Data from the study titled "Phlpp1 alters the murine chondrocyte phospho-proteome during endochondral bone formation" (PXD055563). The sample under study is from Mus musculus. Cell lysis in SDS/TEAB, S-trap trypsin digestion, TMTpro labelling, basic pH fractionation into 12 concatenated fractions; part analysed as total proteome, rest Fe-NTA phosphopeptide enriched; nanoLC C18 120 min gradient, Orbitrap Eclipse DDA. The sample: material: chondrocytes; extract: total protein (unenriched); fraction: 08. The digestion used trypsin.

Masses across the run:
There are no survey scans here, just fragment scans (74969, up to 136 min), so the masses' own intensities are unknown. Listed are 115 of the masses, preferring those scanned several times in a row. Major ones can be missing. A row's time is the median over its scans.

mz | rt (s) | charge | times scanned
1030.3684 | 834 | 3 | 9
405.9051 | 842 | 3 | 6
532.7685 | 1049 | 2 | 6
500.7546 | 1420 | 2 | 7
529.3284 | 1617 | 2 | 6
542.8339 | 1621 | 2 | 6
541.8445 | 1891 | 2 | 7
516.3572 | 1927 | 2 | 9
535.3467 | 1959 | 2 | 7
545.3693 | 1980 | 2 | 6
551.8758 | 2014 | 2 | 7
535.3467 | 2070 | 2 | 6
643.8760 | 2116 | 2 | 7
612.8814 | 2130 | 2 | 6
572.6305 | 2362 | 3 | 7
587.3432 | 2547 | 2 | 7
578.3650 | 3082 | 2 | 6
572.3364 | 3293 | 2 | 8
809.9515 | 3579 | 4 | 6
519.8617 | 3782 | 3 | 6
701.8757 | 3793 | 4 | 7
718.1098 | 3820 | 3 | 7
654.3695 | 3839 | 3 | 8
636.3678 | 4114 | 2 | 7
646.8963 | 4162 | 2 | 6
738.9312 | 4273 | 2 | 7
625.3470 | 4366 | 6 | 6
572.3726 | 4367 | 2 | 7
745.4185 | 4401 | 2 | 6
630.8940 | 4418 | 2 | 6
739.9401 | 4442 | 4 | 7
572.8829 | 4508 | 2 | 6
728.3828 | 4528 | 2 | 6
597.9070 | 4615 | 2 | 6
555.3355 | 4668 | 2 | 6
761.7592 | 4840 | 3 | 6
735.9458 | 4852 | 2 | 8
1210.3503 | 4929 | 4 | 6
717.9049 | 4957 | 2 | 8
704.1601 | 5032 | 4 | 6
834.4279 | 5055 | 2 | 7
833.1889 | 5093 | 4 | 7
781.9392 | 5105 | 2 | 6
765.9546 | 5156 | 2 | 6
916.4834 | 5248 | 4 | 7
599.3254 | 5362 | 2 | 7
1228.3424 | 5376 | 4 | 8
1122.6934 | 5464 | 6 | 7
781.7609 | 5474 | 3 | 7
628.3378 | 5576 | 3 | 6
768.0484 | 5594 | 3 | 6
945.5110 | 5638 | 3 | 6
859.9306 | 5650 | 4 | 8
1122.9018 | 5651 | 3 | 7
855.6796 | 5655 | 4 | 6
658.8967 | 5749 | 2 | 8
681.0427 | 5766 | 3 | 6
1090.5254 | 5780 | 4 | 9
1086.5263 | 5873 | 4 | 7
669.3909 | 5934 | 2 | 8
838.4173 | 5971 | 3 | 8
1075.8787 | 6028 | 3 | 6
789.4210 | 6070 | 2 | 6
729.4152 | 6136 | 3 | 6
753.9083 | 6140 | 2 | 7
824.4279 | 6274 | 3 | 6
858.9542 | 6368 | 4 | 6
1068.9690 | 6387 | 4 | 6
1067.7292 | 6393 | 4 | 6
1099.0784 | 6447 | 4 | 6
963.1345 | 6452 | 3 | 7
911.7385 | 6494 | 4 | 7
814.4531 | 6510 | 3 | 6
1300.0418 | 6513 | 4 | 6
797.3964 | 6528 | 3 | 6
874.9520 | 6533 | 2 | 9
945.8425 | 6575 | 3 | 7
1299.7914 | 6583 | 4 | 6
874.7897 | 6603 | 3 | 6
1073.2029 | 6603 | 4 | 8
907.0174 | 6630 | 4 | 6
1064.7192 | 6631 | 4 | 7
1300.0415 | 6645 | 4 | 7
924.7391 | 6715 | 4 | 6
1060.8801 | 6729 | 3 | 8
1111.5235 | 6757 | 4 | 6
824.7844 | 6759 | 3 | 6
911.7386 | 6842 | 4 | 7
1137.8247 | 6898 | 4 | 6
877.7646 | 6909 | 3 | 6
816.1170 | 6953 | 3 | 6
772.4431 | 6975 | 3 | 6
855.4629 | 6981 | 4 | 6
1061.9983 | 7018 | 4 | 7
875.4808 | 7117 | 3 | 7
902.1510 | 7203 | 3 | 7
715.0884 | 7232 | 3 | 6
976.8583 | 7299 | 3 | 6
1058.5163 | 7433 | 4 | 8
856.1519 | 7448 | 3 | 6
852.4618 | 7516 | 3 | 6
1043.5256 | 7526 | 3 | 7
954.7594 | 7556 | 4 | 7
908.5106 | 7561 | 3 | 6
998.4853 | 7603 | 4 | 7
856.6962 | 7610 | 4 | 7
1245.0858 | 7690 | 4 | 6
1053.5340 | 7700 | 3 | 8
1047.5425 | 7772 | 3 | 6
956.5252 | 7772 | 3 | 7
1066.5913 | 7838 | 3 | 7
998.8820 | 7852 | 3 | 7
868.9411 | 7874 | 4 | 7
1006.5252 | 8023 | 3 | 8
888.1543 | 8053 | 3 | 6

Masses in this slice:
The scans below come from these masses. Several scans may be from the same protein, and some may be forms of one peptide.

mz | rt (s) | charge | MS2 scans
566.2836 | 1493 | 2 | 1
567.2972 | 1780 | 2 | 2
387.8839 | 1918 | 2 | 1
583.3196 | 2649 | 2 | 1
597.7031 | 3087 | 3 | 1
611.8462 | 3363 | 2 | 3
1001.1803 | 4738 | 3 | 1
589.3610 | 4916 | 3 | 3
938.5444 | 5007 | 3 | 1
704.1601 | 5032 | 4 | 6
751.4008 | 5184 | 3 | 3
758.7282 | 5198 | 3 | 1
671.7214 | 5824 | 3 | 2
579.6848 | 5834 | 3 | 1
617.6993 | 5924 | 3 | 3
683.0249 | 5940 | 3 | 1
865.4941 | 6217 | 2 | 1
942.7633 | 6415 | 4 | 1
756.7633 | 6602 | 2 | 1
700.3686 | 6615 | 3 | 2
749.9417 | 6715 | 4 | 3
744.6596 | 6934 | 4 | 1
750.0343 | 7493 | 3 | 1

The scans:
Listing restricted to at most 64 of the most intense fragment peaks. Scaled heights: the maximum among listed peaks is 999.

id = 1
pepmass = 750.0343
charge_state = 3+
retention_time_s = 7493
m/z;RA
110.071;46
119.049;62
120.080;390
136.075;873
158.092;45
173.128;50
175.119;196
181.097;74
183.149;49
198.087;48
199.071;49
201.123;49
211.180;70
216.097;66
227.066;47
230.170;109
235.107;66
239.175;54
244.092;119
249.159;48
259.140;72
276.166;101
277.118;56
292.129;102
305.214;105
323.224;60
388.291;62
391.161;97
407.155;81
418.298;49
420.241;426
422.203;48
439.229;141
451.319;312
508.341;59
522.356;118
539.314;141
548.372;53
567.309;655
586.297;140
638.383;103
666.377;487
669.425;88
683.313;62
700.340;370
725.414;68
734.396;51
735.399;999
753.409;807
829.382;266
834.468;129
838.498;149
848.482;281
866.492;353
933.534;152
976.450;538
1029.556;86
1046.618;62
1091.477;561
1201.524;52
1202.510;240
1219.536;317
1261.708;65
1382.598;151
Interpretation: (tmtpro)-DFVSLYQDFENFYTR
Confidence: 99%
Fragment ions: 735.399: b4-H2O, 136.075: imm Y, 753.409: b4, 567.309: b2, 1091.477: y8, 976.450: y7, 666.377: b3, 420.241: b1, 120.080: imm F, 700.340: y5, 866.492: b5, 1219.536: y9, 848.482: b5-H2O, 829.382: y6, 1202.510: y9-NH3, 175.119: y1, 1382.598: y10, 838.498: a5, 439.229: y3, 539.314: a2, 586.297: y4, 244.092: int QD, 305.214: tag ion, 638.383: a3, 292.129: int YQ, 276.166: y2, 391.161: int QDF, 1029.556: b6, 407.155: int YQD, 259.140: y2-NH3, 725.414: a4, 216.097: int QD-CO, 683.313: y5-NH3, 277.118: int FE, 1201.524: y9-H2O, 173.128: int SL-CO, 201.123: int SL, 422.203: y3-NH3, 158.092: y1-NH3

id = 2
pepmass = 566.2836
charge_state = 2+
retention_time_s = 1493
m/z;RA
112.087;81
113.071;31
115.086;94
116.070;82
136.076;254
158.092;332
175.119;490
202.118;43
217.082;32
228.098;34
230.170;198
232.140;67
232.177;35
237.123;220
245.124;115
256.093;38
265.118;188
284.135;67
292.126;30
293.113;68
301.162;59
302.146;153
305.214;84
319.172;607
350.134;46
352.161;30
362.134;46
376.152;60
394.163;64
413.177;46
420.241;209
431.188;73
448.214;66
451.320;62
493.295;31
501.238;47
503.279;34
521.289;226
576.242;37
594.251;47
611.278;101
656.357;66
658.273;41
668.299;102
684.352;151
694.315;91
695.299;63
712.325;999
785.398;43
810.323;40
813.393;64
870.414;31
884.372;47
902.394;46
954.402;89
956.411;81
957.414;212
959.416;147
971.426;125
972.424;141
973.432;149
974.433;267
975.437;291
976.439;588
Interpretation: (tmtpro)-DTYEGSR
Confidence: 99%
Fragment ions: 712.325: y6, 319.172: y3, 175.119: y1, 158.092: y1-NH3, 136.076: imm Y, 521.289: b2, 237.123: int TY-CO, 420.241: b1, 265.118: int TY, 302.146: y3-NH3, 684.352: b3, 245.124: y2-NH3, 611.278: y5, 694.315: y6-H2O, 305.214: tag ion, 112.087: imm R-NH3, 431.188: y4-NH3, 293.113: int YE, 448.214: y4, 656.357: a3, 394.163: int TYE, 813.393: b4, 695.299: y6-NH3, 376.152: int TYE-H2O, 301.162: y3-H2O, 594.251: y5-NH3, 350.134: int YEG, 785.398: a4, 503.279: b2-H2O, 870.414: b5, 493.295: a2

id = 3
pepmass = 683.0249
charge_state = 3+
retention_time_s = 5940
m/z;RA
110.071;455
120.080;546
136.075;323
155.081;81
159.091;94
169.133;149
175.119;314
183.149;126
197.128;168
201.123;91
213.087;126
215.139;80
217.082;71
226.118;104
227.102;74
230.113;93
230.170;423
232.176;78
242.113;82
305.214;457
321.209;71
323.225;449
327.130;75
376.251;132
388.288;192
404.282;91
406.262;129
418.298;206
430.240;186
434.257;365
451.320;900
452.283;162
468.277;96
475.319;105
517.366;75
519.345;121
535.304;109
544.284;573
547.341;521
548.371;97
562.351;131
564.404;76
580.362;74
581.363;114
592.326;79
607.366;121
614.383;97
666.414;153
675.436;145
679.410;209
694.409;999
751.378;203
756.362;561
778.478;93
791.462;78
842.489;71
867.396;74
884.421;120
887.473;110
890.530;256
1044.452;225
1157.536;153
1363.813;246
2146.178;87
Interpretation: (tmtpro)-ELFPVLC(cam)QPDNPSAR
Confidence: 99%
Fragment ions: 694.409: b3, 544.284: y5, 756.362: y7, 120.080: imm F, 547.341: b2, 305.214: tag ion, 434.257: b1, 175.119: y1, 890.530: b5, 1044.452: y9, 430.240: y4, 197.128: int PV, 1157.536: y10, 666.414: a3, 169.133: int PV-CO, 406.262: a1, 213.087: int PD, 519.345: a2, 884.421: y8, 226.118: int QP, 791.462: b4, 327.130: int PDN, 867.396: y8-NH3

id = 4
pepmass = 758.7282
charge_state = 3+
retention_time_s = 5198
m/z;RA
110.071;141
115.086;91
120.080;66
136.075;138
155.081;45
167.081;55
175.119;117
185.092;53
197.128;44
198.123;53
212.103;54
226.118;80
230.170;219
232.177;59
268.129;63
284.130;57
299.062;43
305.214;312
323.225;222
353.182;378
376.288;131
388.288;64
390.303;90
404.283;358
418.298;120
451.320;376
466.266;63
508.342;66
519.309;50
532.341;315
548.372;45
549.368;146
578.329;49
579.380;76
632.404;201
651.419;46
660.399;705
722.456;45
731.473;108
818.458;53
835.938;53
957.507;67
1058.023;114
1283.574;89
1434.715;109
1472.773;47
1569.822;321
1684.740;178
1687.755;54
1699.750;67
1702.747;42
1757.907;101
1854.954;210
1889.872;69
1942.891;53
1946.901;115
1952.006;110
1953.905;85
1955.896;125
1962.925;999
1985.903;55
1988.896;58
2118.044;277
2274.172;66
Interpretation: (tmtpro)-LC(cam)YVGYNIEQEQK(tmtpro), carrying a sodium ion in place of a proton (+21.982 Da) at an undetermined site
Confidence: 40%
Fragment ions: 451.320: y1, 305.214: tag ion, 136.075: imm Y, 418.298: b1, 1434.715: y9, 390.303: a1, 579.380: y2, 2274.172: p, 578.329: b2

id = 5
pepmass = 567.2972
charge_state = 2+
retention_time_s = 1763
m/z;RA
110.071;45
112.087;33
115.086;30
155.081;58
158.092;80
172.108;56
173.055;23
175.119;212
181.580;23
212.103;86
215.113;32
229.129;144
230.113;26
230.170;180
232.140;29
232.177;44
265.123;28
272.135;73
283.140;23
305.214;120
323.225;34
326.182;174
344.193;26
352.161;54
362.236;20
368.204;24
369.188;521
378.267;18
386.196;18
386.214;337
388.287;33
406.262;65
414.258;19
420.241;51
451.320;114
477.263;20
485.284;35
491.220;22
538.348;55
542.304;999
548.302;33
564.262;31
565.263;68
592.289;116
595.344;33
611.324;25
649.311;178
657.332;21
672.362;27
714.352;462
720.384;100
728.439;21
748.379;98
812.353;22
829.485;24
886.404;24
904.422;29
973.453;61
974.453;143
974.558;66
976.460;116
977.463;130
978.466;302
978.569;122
Interpretation: (tmtpro)-DGDGVPGGR
Confidence: 99%
Fragment ions: 542.304: y6, 369.188: y4-NH3, 714.352: y8, 386.214: y4, 175.119: y1, 649.311: b4, 305.214: tag ion, 592.289: b3, 720.384: a5, 748.379: b5, 212.103: int PGG, 158.092: y1-NH3, 272.135: y3-NH3, 155.081: int PG, 420.241: b1, 485.284: y5, 112.087: imm R-NH3, 215.113: y2-NH3, 232.140: y2, 368.204: y4-H2O, 173.055: int GD, 657.332: y7, 477.263: b2

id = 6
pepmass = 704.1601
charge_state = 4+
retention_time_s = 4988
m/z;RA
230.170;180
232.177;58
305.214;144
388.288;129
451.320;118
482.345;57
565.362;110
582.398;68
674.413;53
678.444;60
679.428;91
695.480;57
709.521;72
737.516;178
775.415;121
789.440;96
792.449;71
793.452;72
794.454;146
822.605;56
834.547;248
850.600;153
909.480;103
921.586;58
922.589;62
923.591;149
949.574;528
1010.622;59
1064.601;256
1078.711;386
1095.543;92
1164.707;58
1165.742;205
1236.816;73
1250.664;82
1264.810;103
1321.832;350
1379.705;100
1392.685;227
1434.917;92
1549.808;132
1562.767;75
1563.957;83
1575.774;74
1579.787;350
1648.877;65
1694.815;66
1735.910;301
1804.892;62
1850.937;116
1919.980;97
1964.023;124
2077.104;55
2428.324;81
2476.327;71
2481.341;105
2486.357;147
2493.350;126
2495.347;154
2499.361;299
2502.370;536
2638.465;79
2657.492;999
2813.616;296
Interpretation: (tmtpro)-K(tmtpro)ILDSVGIEADDDRLNK(tmtpro)
Confidence: 99%
Fragment ions: 949.574: y5, 1078.711: b4, 1321.832: b7, 1735.910: y13, 2813.616: p, 1064.601: y6, 834.547: y4, 1165.742: b5, 737.516: b1, 850.600: b2, 305.214: tag ion, 1549.808: y11, 1964.023: y15, 775.415: y11++, 451.320: y1, 1850.937: y14, 565.362: y2, 1264.810: b6, 1379.705: y9, 1434.917: b8, 1563.957: b9, 1250.664: y8, 1236.816: a6, 709.521: a1, 1648.877: y12, 678.444: y3, 482.345: b3++, 822.605: a2, 2077.104: y16

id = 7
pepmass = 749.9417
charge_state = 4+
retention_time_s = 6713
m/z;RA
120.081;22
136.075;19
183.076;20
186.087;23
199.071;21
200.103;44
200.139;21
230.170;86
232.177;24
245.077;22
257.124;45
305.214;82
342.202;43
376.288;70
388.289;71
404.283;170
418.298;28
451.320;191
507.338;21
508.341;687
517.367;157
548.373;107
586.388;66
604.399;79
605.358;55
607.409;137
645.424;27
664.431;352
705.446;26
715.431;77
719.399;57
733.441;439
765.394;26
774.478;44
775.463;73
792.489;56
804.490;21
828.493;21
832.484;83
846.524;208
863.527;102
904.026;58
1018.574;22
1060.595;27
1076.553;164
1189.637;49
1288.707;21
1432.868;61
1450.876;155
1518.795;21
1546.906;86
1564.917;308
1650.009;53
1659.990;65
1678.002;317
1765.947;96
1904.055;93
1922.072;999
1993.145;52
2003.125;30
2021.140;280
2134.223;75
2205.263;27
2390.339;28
Interpretation: (tmtpro)-VISELN(deam)GK(tmtpro)NIEDVIAQGVGK(tmtpro)
Confidence: 95%
Fragment ions: 1922.072: b12, 508.341: y2, 733.441: b4, 664.431: y4, 1678.002: b10, 1564.917: b9, 2021.140: b13, 846.524: b5, 451.320: y1, 404.283: b1, 517.367: b2, 1450.876: b8, 607.409: y3, 863.527: y6, 1904.055: b12-H2O, 305.214: tag ion, 604.399: b3, 715.431: b4-H2O, 2134.223: b14, 775.463: y5-NH3, 376.288: a1, 586.388: b3-H2O, 1659.990: b10-H2O, 1432.868: b8-H2O, 904.026: b11++, 719.399: int N(deam)GK(tmtpro)N, 792.489: y5, 605.358: int N(deam)GK(tmtpro), 1650.009: a10, 1993.145: a13, 257.124: int AQG, 200.103: int AQ, 2003.125: b13-H2O, 2390.339: b17, 2205.263: b15, 705.446: a4, 186.087: int QG, 1018.574: b7, 245.077: int ED

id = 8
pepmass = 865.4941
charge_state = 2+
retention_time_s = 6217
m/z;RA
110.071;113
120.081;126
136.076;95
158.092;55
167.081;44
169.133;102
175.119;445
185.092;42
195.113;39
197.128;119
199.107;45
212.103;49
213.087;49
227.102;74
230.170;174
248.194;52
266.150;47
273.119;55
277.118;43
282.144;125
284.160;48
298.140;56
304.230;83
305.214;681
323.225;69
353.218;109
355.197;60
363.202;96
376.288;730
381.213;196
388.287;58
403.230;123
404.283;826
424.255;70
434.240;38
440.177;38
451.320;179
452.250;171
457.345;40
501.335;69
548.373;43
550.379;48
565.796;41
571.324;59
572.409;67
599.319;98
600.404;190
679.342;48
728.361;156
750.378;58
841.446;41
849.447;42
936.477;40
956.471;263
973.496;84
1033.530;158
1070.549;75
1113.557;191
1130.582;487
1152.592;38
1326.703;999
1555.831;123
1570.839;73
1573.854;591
Interpretation: (tmtpro)-VPVPPSVAFELDR
Confidence: 99%
Fragment ions: 1326.703: y12, 404.283: b1, 376.288: a1, 305.214: tag ion, 1130.582: y10, 175.119: y1, 381.213: int VPPS, 1113.557: y10-NH3, 600.404: b3, 452.250: int PPSVA, 1033.530: y9, 120.081: imm F, 282.144: int PPS, 403.230: y3, 197.128: int PV, 169.133: int PV-CO, 599.319: int PPSVAF, 501.335: b2, 572.409: a3, 355.197: int PSVA, 750.378: y6, 158.092: y1-NH3, 273.119: y2-NH3, 679.342: y5, 284.160: int PSV, 266.150: int PSV-H2O, 167.081: int PS-H2O, 277.118: int FE, 185.092: int PS, 849.447: y7, 565.796: y10++, 936.477: y8, 195.113: int PP

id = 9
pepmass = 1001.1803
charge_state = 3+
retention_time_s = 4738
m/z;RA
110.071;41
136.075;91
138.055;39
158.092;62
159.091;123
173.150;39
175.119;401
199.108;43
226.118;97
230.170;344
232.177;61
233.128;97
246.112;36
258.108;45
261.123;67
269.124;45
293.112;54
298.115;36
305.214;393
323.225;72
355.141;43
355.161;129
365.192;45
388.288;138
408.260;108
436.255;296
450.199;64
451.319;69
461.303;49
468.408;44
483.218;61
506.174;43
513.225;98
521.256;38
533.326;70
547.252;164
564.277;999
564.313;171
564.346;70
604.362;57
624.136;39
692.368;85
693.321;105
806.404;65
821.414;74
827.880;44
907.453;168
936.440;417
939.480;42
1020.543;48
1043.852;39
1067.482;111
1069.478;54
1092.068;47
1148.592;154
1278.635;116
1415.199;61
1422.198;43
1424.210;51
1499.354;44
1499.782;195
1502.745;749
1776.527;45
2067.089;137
Interpretation: (tmtpro)-MQQEN(deam)MK(tmtpro)PQEQLTLEPYER
Confidence: 99%
Fragment ions: 564.277: y4, 1502.745: y12, 936.440: b5, 175.119: y1, 305.214: tag ion, 436.255: b1, 1499.782: b7, 564.313: b2, 907.453: y7, 547.252: y4-NH3, 1148.592: y9, 355.161: int PQE, 1067.482: b6, 408.260: a1, 693.321: y5, 233.128: int PY-CO, 226.118: int PQ, 136.075: imm Y, 692.368: b3, 821.414: b4, 564.346: int MK(tmtpro), 261.123: int PY, 806.404: y6, 450.199: y3-NH3, 158.092: y1-NH3, 483.218: int PQEQ, 293.112: int YE, 1020.543: y8, 258.108: int QE

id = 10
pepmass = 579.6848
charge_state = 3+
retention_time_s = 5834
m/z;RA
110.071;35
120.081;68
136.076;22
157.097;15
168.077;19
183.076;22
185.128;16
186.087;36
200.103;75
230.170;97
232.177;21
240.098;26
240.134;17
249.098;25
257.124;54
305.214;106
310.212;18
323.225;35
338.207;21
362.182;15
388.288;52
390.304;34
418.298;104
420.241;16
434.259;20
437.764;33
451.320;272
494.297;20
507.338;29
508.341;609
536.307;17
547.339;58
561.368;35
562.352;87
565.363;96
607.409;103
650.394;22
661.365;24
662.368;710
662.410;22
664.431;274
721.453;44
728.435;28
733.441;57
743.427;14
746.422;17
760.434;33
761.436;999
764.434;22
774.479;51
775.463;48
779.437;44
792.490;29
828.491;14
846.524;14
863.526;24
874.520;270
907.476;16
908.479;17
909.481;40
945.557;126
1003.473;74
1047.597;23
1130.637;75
Against scan 7, this peptide measures about 1259.71 Da lighter. Shared peaks include that scan's y1, y2, y3, y4, y5 and y6. Moved by the same mass: that scan's b10 to 418.298 (b1 here), b12 to 662.368 (b3 here), b13 to 761.436 (b4 here), b14 to 874.520 (b5 here), b15 to 945.557 (b6 here).
Interpretation: (tmtpro)-IEDVIAQGVGK(tmtpro)
Confidence: 99%
Fragment ions: 761.436: b4, 662.368: b3, 508.341: y2, 664.431: y4, 451.320: y1, 874.520: b5, 945.557: b6, 305.214: tag ion, 418.298: b1, 607.409: y3, 1130.637: b8, 200.103: int AQ, 547.339: b2, 733.441: a4, 257.124: int AQG, 775.463: y5-NH3, 186.087: int QG, 390.304: a1, 792.490: y5, 863.526: y6, 185.128: int IA, 157.097: int GV, 846.524: a5, 743.427: b4-H2O

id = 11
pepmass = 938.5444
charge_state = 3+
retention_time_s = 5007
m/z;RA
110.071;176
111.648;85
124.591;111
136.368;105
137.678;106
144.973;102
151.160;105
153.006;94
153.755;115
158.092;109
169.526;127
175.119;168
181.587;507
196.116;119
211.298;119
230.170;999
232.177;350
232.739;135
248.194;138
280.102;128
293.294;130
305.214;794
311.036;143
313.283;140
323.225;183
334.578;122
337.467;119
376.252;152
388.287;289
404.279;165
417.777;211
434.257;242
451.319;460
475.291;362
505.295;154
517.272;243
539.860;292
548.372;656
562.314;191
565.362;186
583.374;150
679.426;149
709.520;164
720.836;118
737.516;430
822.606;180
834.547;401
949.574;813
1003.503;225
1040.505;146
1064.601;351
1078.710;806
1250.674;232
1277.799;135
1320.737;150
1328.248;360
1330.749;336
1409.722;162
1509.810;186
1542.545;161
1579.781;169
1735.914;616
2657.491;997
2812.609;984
Same neutral mass as scan 6, at another charge and at about the same time. Recurring here: that scan's b4, y1, y2, y4, y5, y6, y8 and y13.
Interpretation: (tmtpro)-K(tmtpro)ILDSVGIEADDDRLNK(tmtpro)
Confidence: 99%
Fragment ions: 949.574: y5, 1078.710: b4, 305.214: tag ion, 1735.914: y13, 451.319: y1, 737.516: b1, 834.547: y4, 475.291: y5++, 1064.601: y6, 539.860: b4++, 1250.674: y8, 417.777: y4++, 565.362: y2, 822.606: a2, 709.520: a1, 583.374: b5++

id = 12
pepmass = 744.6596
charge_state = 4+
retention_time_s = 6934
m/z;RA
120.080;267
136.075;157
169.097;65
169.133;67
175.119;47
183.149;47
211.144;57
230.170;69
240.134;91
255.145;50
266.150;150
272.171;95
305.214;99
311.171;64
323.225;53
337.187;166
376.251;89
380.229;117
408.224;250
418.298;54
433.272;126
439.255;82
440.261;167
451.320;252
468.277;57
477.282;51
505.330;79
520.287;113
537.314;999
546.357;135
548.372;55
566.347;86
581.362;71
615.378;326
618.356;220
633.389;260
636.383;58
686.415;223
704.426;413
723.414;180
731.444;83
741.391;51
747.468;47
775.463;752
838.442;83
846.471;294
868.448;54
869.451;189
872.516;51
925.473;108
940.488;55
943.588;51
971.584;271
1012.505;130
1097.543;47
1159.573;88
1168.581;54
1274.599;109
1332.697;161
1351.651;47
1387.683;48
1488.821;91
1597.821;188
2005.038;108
Interpretation: (tmtpro)-AGLSAAPVPPAAAPLLDFSSDSVPPAPR
Confidence: 99%
Fragment ions: 537.314: y5, 775.463: b6, 704.426: b5, 615.378: b4-H2O, 971.584: b8, 120.080: imm F, 633.389: b4, 408.224: int PPAAA, 686.415: b5-H2O, 1597.821: y15, 723.414: y7, 440.261: y4, 337.187: int PPAA, 266.150: int PPA, 546.357: b3, 1012.505: y10, 433.272: b2, 520.287: y5-NH3, 1274.599: y12, 925.473: y9, 2005.038: y20, 305.214: tag ion, 272.171: y2, 240.134: int AAP, 376.251: b1, 1159.573: y11, 838.442: y8, 439.255: int PLLD, 169.097: int AP, 311.171: int PAAA, 636.383: y6, 211.144: int PL, 943.588: a8, 872.516: b7, 255.145: y2-NH3, 1387.683: y13, 183.149: int PL-CO, 747.468: a6, 175.119: y1

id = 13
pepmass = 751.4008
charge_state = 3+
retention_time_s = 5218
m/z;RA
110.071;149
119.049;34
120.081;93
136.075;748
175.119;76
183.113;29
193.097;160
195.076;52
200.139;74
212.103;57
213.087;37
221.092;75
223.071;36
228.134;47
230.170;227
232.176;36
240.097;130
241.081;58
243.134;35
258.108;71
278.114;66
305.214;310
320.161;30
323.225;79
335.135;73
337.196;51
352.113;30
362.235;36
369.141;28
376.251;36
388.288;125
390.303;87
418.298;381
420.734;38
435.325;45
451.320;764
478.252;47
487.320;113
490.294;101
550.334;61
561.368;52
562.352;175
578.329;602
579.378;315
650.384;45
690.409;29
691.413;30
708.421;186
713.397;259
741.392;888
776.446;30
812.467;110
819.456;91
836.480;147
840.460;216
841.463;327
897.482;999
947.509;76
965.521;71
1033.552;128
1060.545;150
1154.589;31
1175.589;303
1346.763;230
Interpretation: (tmtpro)-LC(cam)YVGYNIEQEQK(tmtpro)
Confidence: 99%
Fragment ions: 897.482: b5, 741.392: b3, 451.320: y1, 136.075: imm Y, 578.329: b2, 418.298: b1, 579.378: y2, 305.214: tag ion, 713.397: a3, 840.460: b4, 708.421: y3, 562.352: y2-NH3, 193.097: int GY-CO, 1060.545: b6, 836.480: y4, 240.097: int EQ-H2O, 812.467: a4, 819.456: y4-NH3, 390.303: a1, 947.509: y5-H2O, 221.092: int GY, 200.139: int NI-CO, 335.135: int GYN, 258.108: int EQ, 965.521: y5, 278.114: int YN, 550.334: a2, 561.368: y2-H2O, 228.134: int NI, 243.134: int IE, 320.161: int YVG, 690.409: y3-H2O

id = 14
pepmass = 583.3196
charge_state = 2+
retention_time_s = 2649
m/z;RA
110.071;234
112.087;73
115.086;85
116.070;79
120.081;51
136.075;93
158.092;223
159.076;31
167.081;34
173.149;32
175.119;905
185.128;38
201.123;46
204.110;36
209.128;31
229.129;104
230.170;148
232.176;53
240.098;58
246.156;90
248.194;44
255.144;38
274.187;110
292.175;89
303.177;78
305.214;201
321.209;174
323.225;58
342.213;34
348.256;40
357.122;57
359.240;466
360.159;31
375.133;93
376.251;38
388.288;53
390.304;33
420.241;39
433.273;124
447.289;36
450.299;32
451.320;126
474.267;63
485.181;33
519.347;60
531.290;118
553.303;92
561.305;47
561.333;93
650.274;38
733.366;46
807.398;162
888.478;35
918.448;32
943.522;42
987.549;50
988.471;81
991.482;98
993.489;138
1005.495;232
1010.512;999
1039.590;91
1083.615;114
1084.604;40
Interpretation: (tmtpro)-QQMDLAR
Confidence: 99%
Fragment ions: 175.119: y1, 359.240: y3, 158.092: y1-NH3, 305.214: tag ion, 807.398: b4, 433.273: b1, 229.129: y2-NH3, 561.333: b2, 375.133: int QMD, 246.156: y2, 112.087: imm R-NH3, 474.267: y4, 733.366: y6, 342.213: y3-NH3, 360.159: int MDL

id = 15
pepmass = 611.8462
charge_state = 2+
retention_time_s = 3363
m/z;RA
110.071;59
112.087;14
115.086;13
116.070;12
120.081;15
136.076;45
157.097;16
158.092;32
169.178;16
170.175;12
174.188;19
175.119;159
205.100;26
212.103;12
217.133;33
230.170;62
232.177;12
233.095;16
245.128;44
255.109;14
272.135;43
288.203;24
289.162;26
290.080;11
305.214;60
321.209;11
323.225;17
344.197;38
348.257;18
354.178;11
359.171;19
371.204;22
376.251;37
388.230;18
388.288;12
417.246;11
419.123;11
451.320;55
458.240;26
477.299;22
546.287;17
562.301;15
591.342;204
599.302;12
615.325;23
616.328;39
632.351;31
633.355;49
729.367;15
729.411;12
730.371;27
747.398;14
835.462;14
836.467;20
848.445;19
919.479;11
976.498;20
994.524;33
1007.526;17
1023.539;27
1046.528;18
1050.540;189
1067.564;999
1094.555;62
Interpretation: (tmtpro)-ATNPFVNR
Confidence: 99%
Fragment ions: 591.342: b3, 175.119: y1, 305.214: tag ion, 272.135: y2-NH3, 344.197: int PFV, 376.251: b1, 158.092: y1-NH3, 632.351: y5, 289.162: y2, 458.240: int NPFV, 615.325: y5-NH3, 371.204: y3-NH3, 477.299: b2, 359.171: int NPF, 348.257: a1, 388.230: y3, 120.081: imm F, 729.367: y6-NH3, 835.462: b5, 112.087: imm R-NH3

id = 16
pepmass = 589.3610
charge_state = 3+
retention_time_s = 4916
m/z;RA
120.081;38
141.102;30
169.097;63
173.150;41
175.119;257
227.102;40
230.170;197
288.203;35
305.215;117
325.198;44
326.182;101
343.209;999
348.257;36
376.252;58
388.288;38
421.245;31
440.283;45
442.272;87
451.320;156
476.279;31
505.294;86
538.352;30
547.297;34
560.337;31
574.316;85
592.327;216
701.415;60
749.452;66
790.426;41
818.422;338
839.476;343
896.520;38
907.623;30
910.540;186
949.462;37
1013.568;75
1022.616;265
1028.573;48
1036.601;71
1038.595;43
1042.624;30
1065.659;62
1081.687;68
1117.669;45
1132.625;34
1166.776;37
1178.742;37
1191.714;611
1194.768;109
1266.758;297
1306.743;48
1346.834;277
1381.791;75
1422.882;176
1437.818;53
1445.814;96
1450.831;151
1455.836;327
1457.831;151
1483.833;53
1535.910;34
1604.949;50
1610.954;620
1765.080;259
Interpretation: (tmtpro)-K(tmtpro)GLSSILDPAR at M+1
Confidence: 90%
Fragment ions: 343.209: y3, 1765.080: p, 175.119: y1, 1422.882: b8, 305.215: tag ion, 1194.768: b6, 326.182: y3-NH3, 1081.687: b5, 1028.573: y10, 325.198: y3-H2O, 1166.776: a6, 907.623: b3

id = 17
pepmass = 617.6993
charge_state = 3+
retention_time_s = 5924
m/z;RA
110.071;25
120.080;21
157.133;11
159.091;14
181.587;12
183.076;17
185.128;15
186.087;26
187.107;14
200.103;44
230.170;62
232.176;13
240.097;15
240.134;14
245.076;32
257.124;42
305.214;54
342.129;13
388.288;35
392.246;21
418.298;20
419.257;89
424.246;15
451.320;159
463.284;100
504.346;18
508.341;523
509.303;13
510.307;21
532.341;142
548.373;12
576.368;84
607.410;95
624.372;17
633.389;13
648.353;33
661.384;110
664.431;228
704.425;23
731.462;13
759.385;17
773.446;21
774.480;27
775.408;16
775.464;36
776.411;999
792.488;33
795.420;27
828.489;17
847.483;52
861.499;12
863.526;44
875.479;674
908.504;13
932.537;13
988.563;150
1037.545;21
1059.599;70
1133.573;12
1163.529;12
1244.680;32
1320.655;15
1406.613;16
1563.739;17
Relative to scan 10, the neutral mass is about 114.04 Da heavier. The peaks in common include scan 10's y1, y2, y3, y4, y5 and y6. Moved by the same mass: that scan's b1 to 532.341 (b2 here), b2 to 661.384 (b3 here), b3 to 776.411 (b4 here), b4 to 875.479 (b5 here), b5 to 988.563 (b6 here).
Interpretation: (tmtpro)-NIEDVIAQGVGK(tmtpro)
Confidence: 99%
Fragment ions: 776.411: b4, 875.479: b5, 508.341: y2, 664.431: y4, 451.320: y1, 988.563: b6, 532.341: b2, 661.384: b3, 607.410: y3, 419.257: b1, 1059.599: b7, 305.214: tag ion, 847.483: a5, 863.526: y6, 200.103: int AQ, 257.124: int AQG, 775.464: y5-NH3, 792.488: y5, 245.076: int ED, 1244.680: b9, 186.087: int QG, 504.346: a2, 759.385: b4-NH3, 185.128: int IA, 633.389: a3, 157.133: int IA-CO

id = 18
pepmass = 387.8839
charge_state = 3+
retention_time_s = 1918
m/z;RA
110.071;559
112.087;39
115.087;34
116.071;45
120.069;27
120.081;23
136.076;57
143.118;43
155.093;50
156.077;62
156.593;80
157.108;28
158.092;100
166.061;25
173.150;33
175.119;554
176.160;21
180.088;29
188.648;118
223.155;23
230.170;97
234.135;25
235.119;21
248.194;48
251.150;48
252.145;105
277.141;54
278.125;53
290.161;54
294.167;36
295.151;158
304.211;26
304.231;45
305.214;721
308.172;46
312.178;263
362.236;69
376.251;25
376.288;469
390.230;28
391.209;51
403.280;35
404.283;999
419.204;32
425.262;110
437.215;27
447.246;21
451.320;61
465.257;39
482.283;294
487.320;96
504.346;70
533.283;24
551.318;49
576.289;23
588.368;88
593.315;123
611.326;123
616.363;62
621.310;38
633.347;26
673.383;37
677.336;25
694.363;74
Interpretation: (tmtpro)-VM(ox)EGLHR
Confidence: 99%
Fragment ions: 404.283: b1, 305.214: tag ion, 110.071: imm H, 175.119: y1, 376.288: a1, 482.283: y4, 312.178: y2, 295.151: y2-NH3, 611.326: y5, 593.315: y5-H2O, 425.262: y3, 158.092: y1-NH3, 487.320: b2-CH4SO, 156.593: y2++, 694.363: y6-CH4SO, 616.363: b3-CH4SO, 551.318: b2, 251.150: int LH, 308.172: int GLH, 465.257: y4-NH3, 112.087: imm R-NH3, 673.383: b4-CH4SO, 294.167: y2-H2O, 157.108: y1-H2O, 437.215: int EGLH, 223.155: int LH-CO

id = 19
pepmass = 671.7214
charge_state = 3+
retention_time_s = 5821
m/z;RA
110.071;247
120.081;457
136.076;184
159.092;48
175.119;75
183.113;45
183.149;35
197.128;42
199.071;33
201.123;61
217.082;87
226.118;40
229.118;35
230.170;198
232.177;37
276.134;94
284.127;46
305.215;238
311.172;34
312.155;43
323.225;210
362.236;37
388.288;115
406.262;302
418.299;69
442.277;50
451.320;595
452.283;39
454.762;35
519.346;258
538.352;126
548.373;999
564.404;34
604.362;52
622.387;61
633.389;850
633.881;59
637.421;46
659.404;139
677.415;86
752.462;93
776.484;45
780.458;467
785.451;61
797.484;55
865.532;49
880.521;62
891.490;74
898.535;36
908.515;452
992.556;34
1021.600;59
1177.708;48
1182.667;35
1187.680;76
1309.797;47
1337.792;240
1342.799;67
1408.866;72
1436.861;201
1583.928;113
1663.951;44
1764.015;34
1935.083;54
Interpretation: (tmtpro)-TLNFQISEVEPK(tmtpro)
Confidence: 99%
Fragment ions: 548.373: y2, 633.389: b3, 451.320: y1, 780.458: b4, 120.081: imm F, 908.515: b5, 406.262: b1, 519.346: b2, 305.215: tag ion, 659.404: y3-H2O, 276.134: int FQ, 752.462: a4, 217.082: int SE, 677.415: y3, 891.490: b5-NH3, 880.521: a5, 201.123: int IS, 1021.600: b6, 183.113: int IS-H2O, 776.484: y4, 229.118: int EV, 992.556: y6, 199.071: int SE-H2O

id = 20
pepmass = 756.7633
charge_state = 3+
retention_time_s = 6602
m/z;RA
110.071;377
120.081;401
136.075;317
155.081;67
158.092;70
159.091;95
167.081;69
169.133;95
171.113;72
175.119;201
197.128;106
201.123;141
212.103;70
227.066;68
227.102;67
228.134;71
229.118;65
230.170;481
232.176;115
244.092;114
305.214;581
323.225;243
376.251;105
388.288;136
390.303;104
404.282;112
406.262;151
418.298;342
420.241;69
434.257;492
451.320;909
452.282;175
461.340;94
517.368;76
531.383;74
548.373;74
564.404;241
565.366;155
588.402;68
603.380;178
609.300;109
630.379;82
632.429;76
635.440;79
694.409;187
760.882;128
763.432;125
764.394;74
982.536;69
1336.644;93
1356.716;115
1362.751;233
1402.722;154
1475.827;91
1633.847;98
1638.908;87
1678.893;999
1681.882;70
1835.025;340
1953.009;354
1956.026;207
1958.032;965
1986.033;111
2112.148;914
Interpretation: (tmtpro)-EPVYLSGYGVELAIK(tmtpro) with a sodium ion in place of a proton (+21.982 Da) (unlocalised)
Confidence: 90%
Fragment ions: 451.320: y1, 305.214: tag ion, 434.257: b1, 1835.025: y14, 136.075: imm Y, 564.404: y2, 1362.751: y10, 406.262: a1, 1633.847: b12, 1475.827: y11, 1638.908: y12, 630.379: b3, 635.440: y3

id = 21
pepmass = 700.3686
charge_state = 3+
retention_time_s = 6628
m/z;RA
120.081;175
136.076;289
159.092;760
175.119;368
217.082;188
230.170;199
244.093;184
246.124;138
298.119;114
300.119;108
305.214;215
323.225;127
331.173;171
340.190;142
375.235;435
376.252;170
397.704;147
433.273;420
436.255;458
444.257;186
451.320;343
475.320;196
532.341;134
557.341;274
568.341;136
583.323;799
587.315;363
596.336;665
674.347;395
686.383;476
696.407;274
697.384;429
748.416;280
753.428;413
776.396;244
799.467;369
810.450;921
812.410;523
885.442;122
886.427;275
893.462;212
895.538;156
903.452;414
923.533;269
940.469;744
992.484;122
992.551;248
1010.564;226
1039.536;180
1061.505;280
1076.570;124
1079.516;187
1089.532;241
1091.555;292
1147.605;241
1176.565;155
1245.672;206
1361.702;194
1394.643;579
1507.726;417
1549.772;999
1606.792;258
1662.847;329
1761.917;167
Interpretation: (tmtpro)-MFIGGLSWQTSPDSLR
Confidence: 99%
Fragment ions: 810.450: b5, 583.323: b2, 159.092: imm W, 436.255: b1, 375.235: y3, 903.452: y8, 753.428: b4, 674.347: y6, 175.119: y1, 587.315: y5, 886.427: y8-NH3, 696.407: b3, 923.533: b6, 992.551: b7-H2O, 1089.532: y9, 1010.564: b7, 305.214: tag ion, 120.081: imm F, 895.538: a6, 1176.565: y10, 885.442: y8-H2O, 300.119: int SPD

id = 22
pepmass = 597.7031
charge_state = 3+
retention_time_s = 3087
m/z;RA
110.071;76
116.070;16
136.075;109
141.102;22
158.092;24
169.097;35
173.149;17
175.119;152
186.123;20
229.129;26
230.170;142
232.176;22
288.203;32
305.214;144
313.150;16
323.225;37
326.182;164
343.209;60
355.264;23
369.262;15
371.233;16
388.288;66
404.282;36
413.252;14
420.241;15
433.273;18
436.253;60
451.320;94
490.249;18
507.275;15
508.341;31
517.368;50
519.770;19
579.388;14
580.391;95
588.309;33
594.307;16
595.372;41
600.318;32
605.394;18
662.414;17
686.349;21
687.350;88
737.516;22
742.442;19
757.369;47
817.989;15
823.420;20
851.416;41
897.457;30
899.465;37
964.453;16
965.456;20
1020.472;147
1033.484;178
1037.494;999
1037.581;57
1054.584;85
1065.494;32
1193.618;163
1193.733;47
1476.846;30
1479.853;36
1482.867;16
Interpretation: (tmtpro)-K(tmtpro)PSQFSGK(tmtpro)
Confidence: 90%
Fragment ions: 305.214: tag ion, 451.320: y1, 1054.584: y7, 595.372: y3, 508.341: y2, 737.516: b1, 742.442: y4, 369.262: b1++

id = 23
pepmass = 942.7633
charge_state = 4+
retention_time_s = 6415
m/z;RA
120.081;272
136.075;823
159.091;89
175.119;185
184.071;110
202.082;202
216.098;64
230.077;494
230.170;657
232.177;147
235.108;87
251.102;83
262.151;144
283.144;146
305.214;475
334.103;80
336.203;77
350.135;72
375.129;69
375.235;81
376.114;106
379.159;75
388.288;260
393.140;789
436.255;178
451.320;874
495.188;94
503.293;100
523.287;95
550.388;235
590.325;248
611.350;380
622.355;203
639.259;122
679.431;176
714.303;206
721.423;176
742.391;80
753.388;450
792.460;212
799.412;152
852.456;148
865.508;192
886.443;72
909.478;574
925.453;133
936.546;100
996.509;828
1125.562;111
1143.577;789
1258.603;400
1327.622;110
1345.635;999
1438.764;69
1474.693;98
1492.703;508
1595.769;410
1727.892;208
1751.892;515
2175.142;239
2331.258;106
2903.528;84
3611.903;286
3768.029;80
Interpretation: (tmtpro)-MSVVAPVREEYADFK(tmtpro)PFEQAWEVK(tmtpro)
Confidence: 99%
Fragment ions: 451.320: y1, 136.075: imm Y, 1751.892: b13, 305.214: tag ion, 120.081: imm F, 550.388: y2, 792.460: b5, 622.355: b3, 865.508: y4, 436.255: b1, 679.431: y3, 721.423: b4, 2331.258: b15, 936.546: y5, 523.287: b2, 159.091: imm W, 2903.528: b20, 3768.029: p, 350.135: int YAD

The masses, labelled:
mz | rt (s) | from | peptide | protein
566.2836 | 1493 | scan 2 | (tmtpro)-DTYEGSR | Rtn4
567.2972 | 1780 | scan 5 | (tmtpro)-DGDGVPGGR | Arhgef1
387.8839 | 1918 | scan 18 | (tmtpro)-VM(ox)EGLHR | Uggt1
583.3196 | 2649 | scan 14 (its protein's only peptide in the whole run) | (tmtpro)-QQMDLAR | Sox6 (rests on one peptide)
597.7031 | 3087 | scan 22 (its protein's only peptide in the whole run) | (tmtpro)-K(tmtpro)PSQFSGK(tmtpro) | Tmem131 (rests on one peptide)
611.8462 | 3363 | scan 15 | (tmtpro)-ATNPFVNR | Rtn4
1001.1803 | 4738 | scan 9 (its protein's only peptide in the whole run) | (tmtpro)-MQQEN(deam)MK(tmtpro)PQEQLTLEPYER | Fbl (rests on one peptide)
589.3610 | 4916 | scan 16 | (tmtpro)-K(tmtpro)GLSSILDPAR at M+1 | Arhgef1
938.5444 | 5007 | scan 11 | (tmtpro)-K(tmtpro)ILDSVGIEADDDRLNK(tmtpro) | Rplp2
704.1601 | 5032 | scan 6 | (tmtpro)-K(tmtpro)ILDSVGIEADDDRLNK(tmtpro) | Rplp2
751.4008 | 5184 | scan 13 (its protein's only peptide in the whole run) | (tmtpro)-LC(cam)YVGYNIEQEQK(tmtpro) | Actr2 (rests on one peptide)
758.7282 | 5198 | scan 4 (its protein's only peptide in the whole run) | (tmtpro)-LC(cam)YVGYNIEQEQK(tmtpro) plus a sodium ion in place of a proton (+21.982 Da), site not determined (only a guess) | Actr2, if the peptide is right (rests on one peptide)
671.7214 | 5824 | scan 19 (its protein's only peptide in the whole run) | (tmtpro)-TLNFQISEVEPK(tmtpro) | Naa10 (rests on one peptide)
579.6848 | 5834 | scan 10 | (tmtpro)-IEDVIAQGVGK(tmtpro) | Rplp2
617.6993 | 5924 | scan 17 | (tmtpro)-NIEDVIAQGVGK(tmtpro) | Rplp2
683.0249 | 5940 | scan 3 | (tmtpro)-ELFPVLC(cam)QPDNPSAR | Dhx8
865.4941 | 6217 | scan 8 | (tmtpro)-VPVPPSVAFELDR | Arhgef1
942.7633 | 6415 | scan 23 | (tmtpro)-MSVVAPVREEYADFK(tmtpro)PFEQAWEVK(tmtpro) | Rtn4
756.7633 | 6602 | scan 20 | (tmtpro)-EPVYLSGYGVELAIK(tmtpro), carrying a sodium ion in place of a proton (+21.982 Da) at an undetermined site | Uggt1
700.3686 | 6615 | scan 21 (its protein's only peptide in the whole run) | (tmtpro)-MFIGGLSWQTSPDSLR | Msi2 (rests on one peptide)
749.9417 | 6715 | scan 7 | (tmtpro)-VISELN(deam)GK(tmtpro)NIEDVIAQGVGK(tmtpro) | Rplp2
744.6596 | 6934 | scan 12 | (tmtpro)-AGLSAAPVPPAAAPLLDFSSDSVPPAPR | Rtn4
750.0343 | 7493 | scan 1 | (tmtpro)-DFVSLYQDFENFYTR | Sptlc2

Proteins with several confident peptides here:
- Scans 2, 12, 15 and 23: 4 peptides of Reticulon-4 (Rtn4, Q99P72). These scans cover residues 62-89, 264-271 and 357-387 of its 1162 residues.
- Scans 5, 8 and 16: 3 peptides of Rho guanine nucleotide exchange factor 1 (Arhgef1, Q61210). These scans cover residues 110-122, 261-271 and 851-859 of its 920 residues.
- Scans 6, 7, 10, 11 and 17: 4 peptides of Large ribosomal subunit protein P2 (Rplp2, P99027). These scans cover residues 25-61 of its 115 residues.
- Scans 18 and 20: 2 peptides of UDP-glucose:glycoprotein glucosyltransferase 1 (Uggt1, Q6P5E4). These scans cover residues 237-251 and 420-426 of its 1551 residues.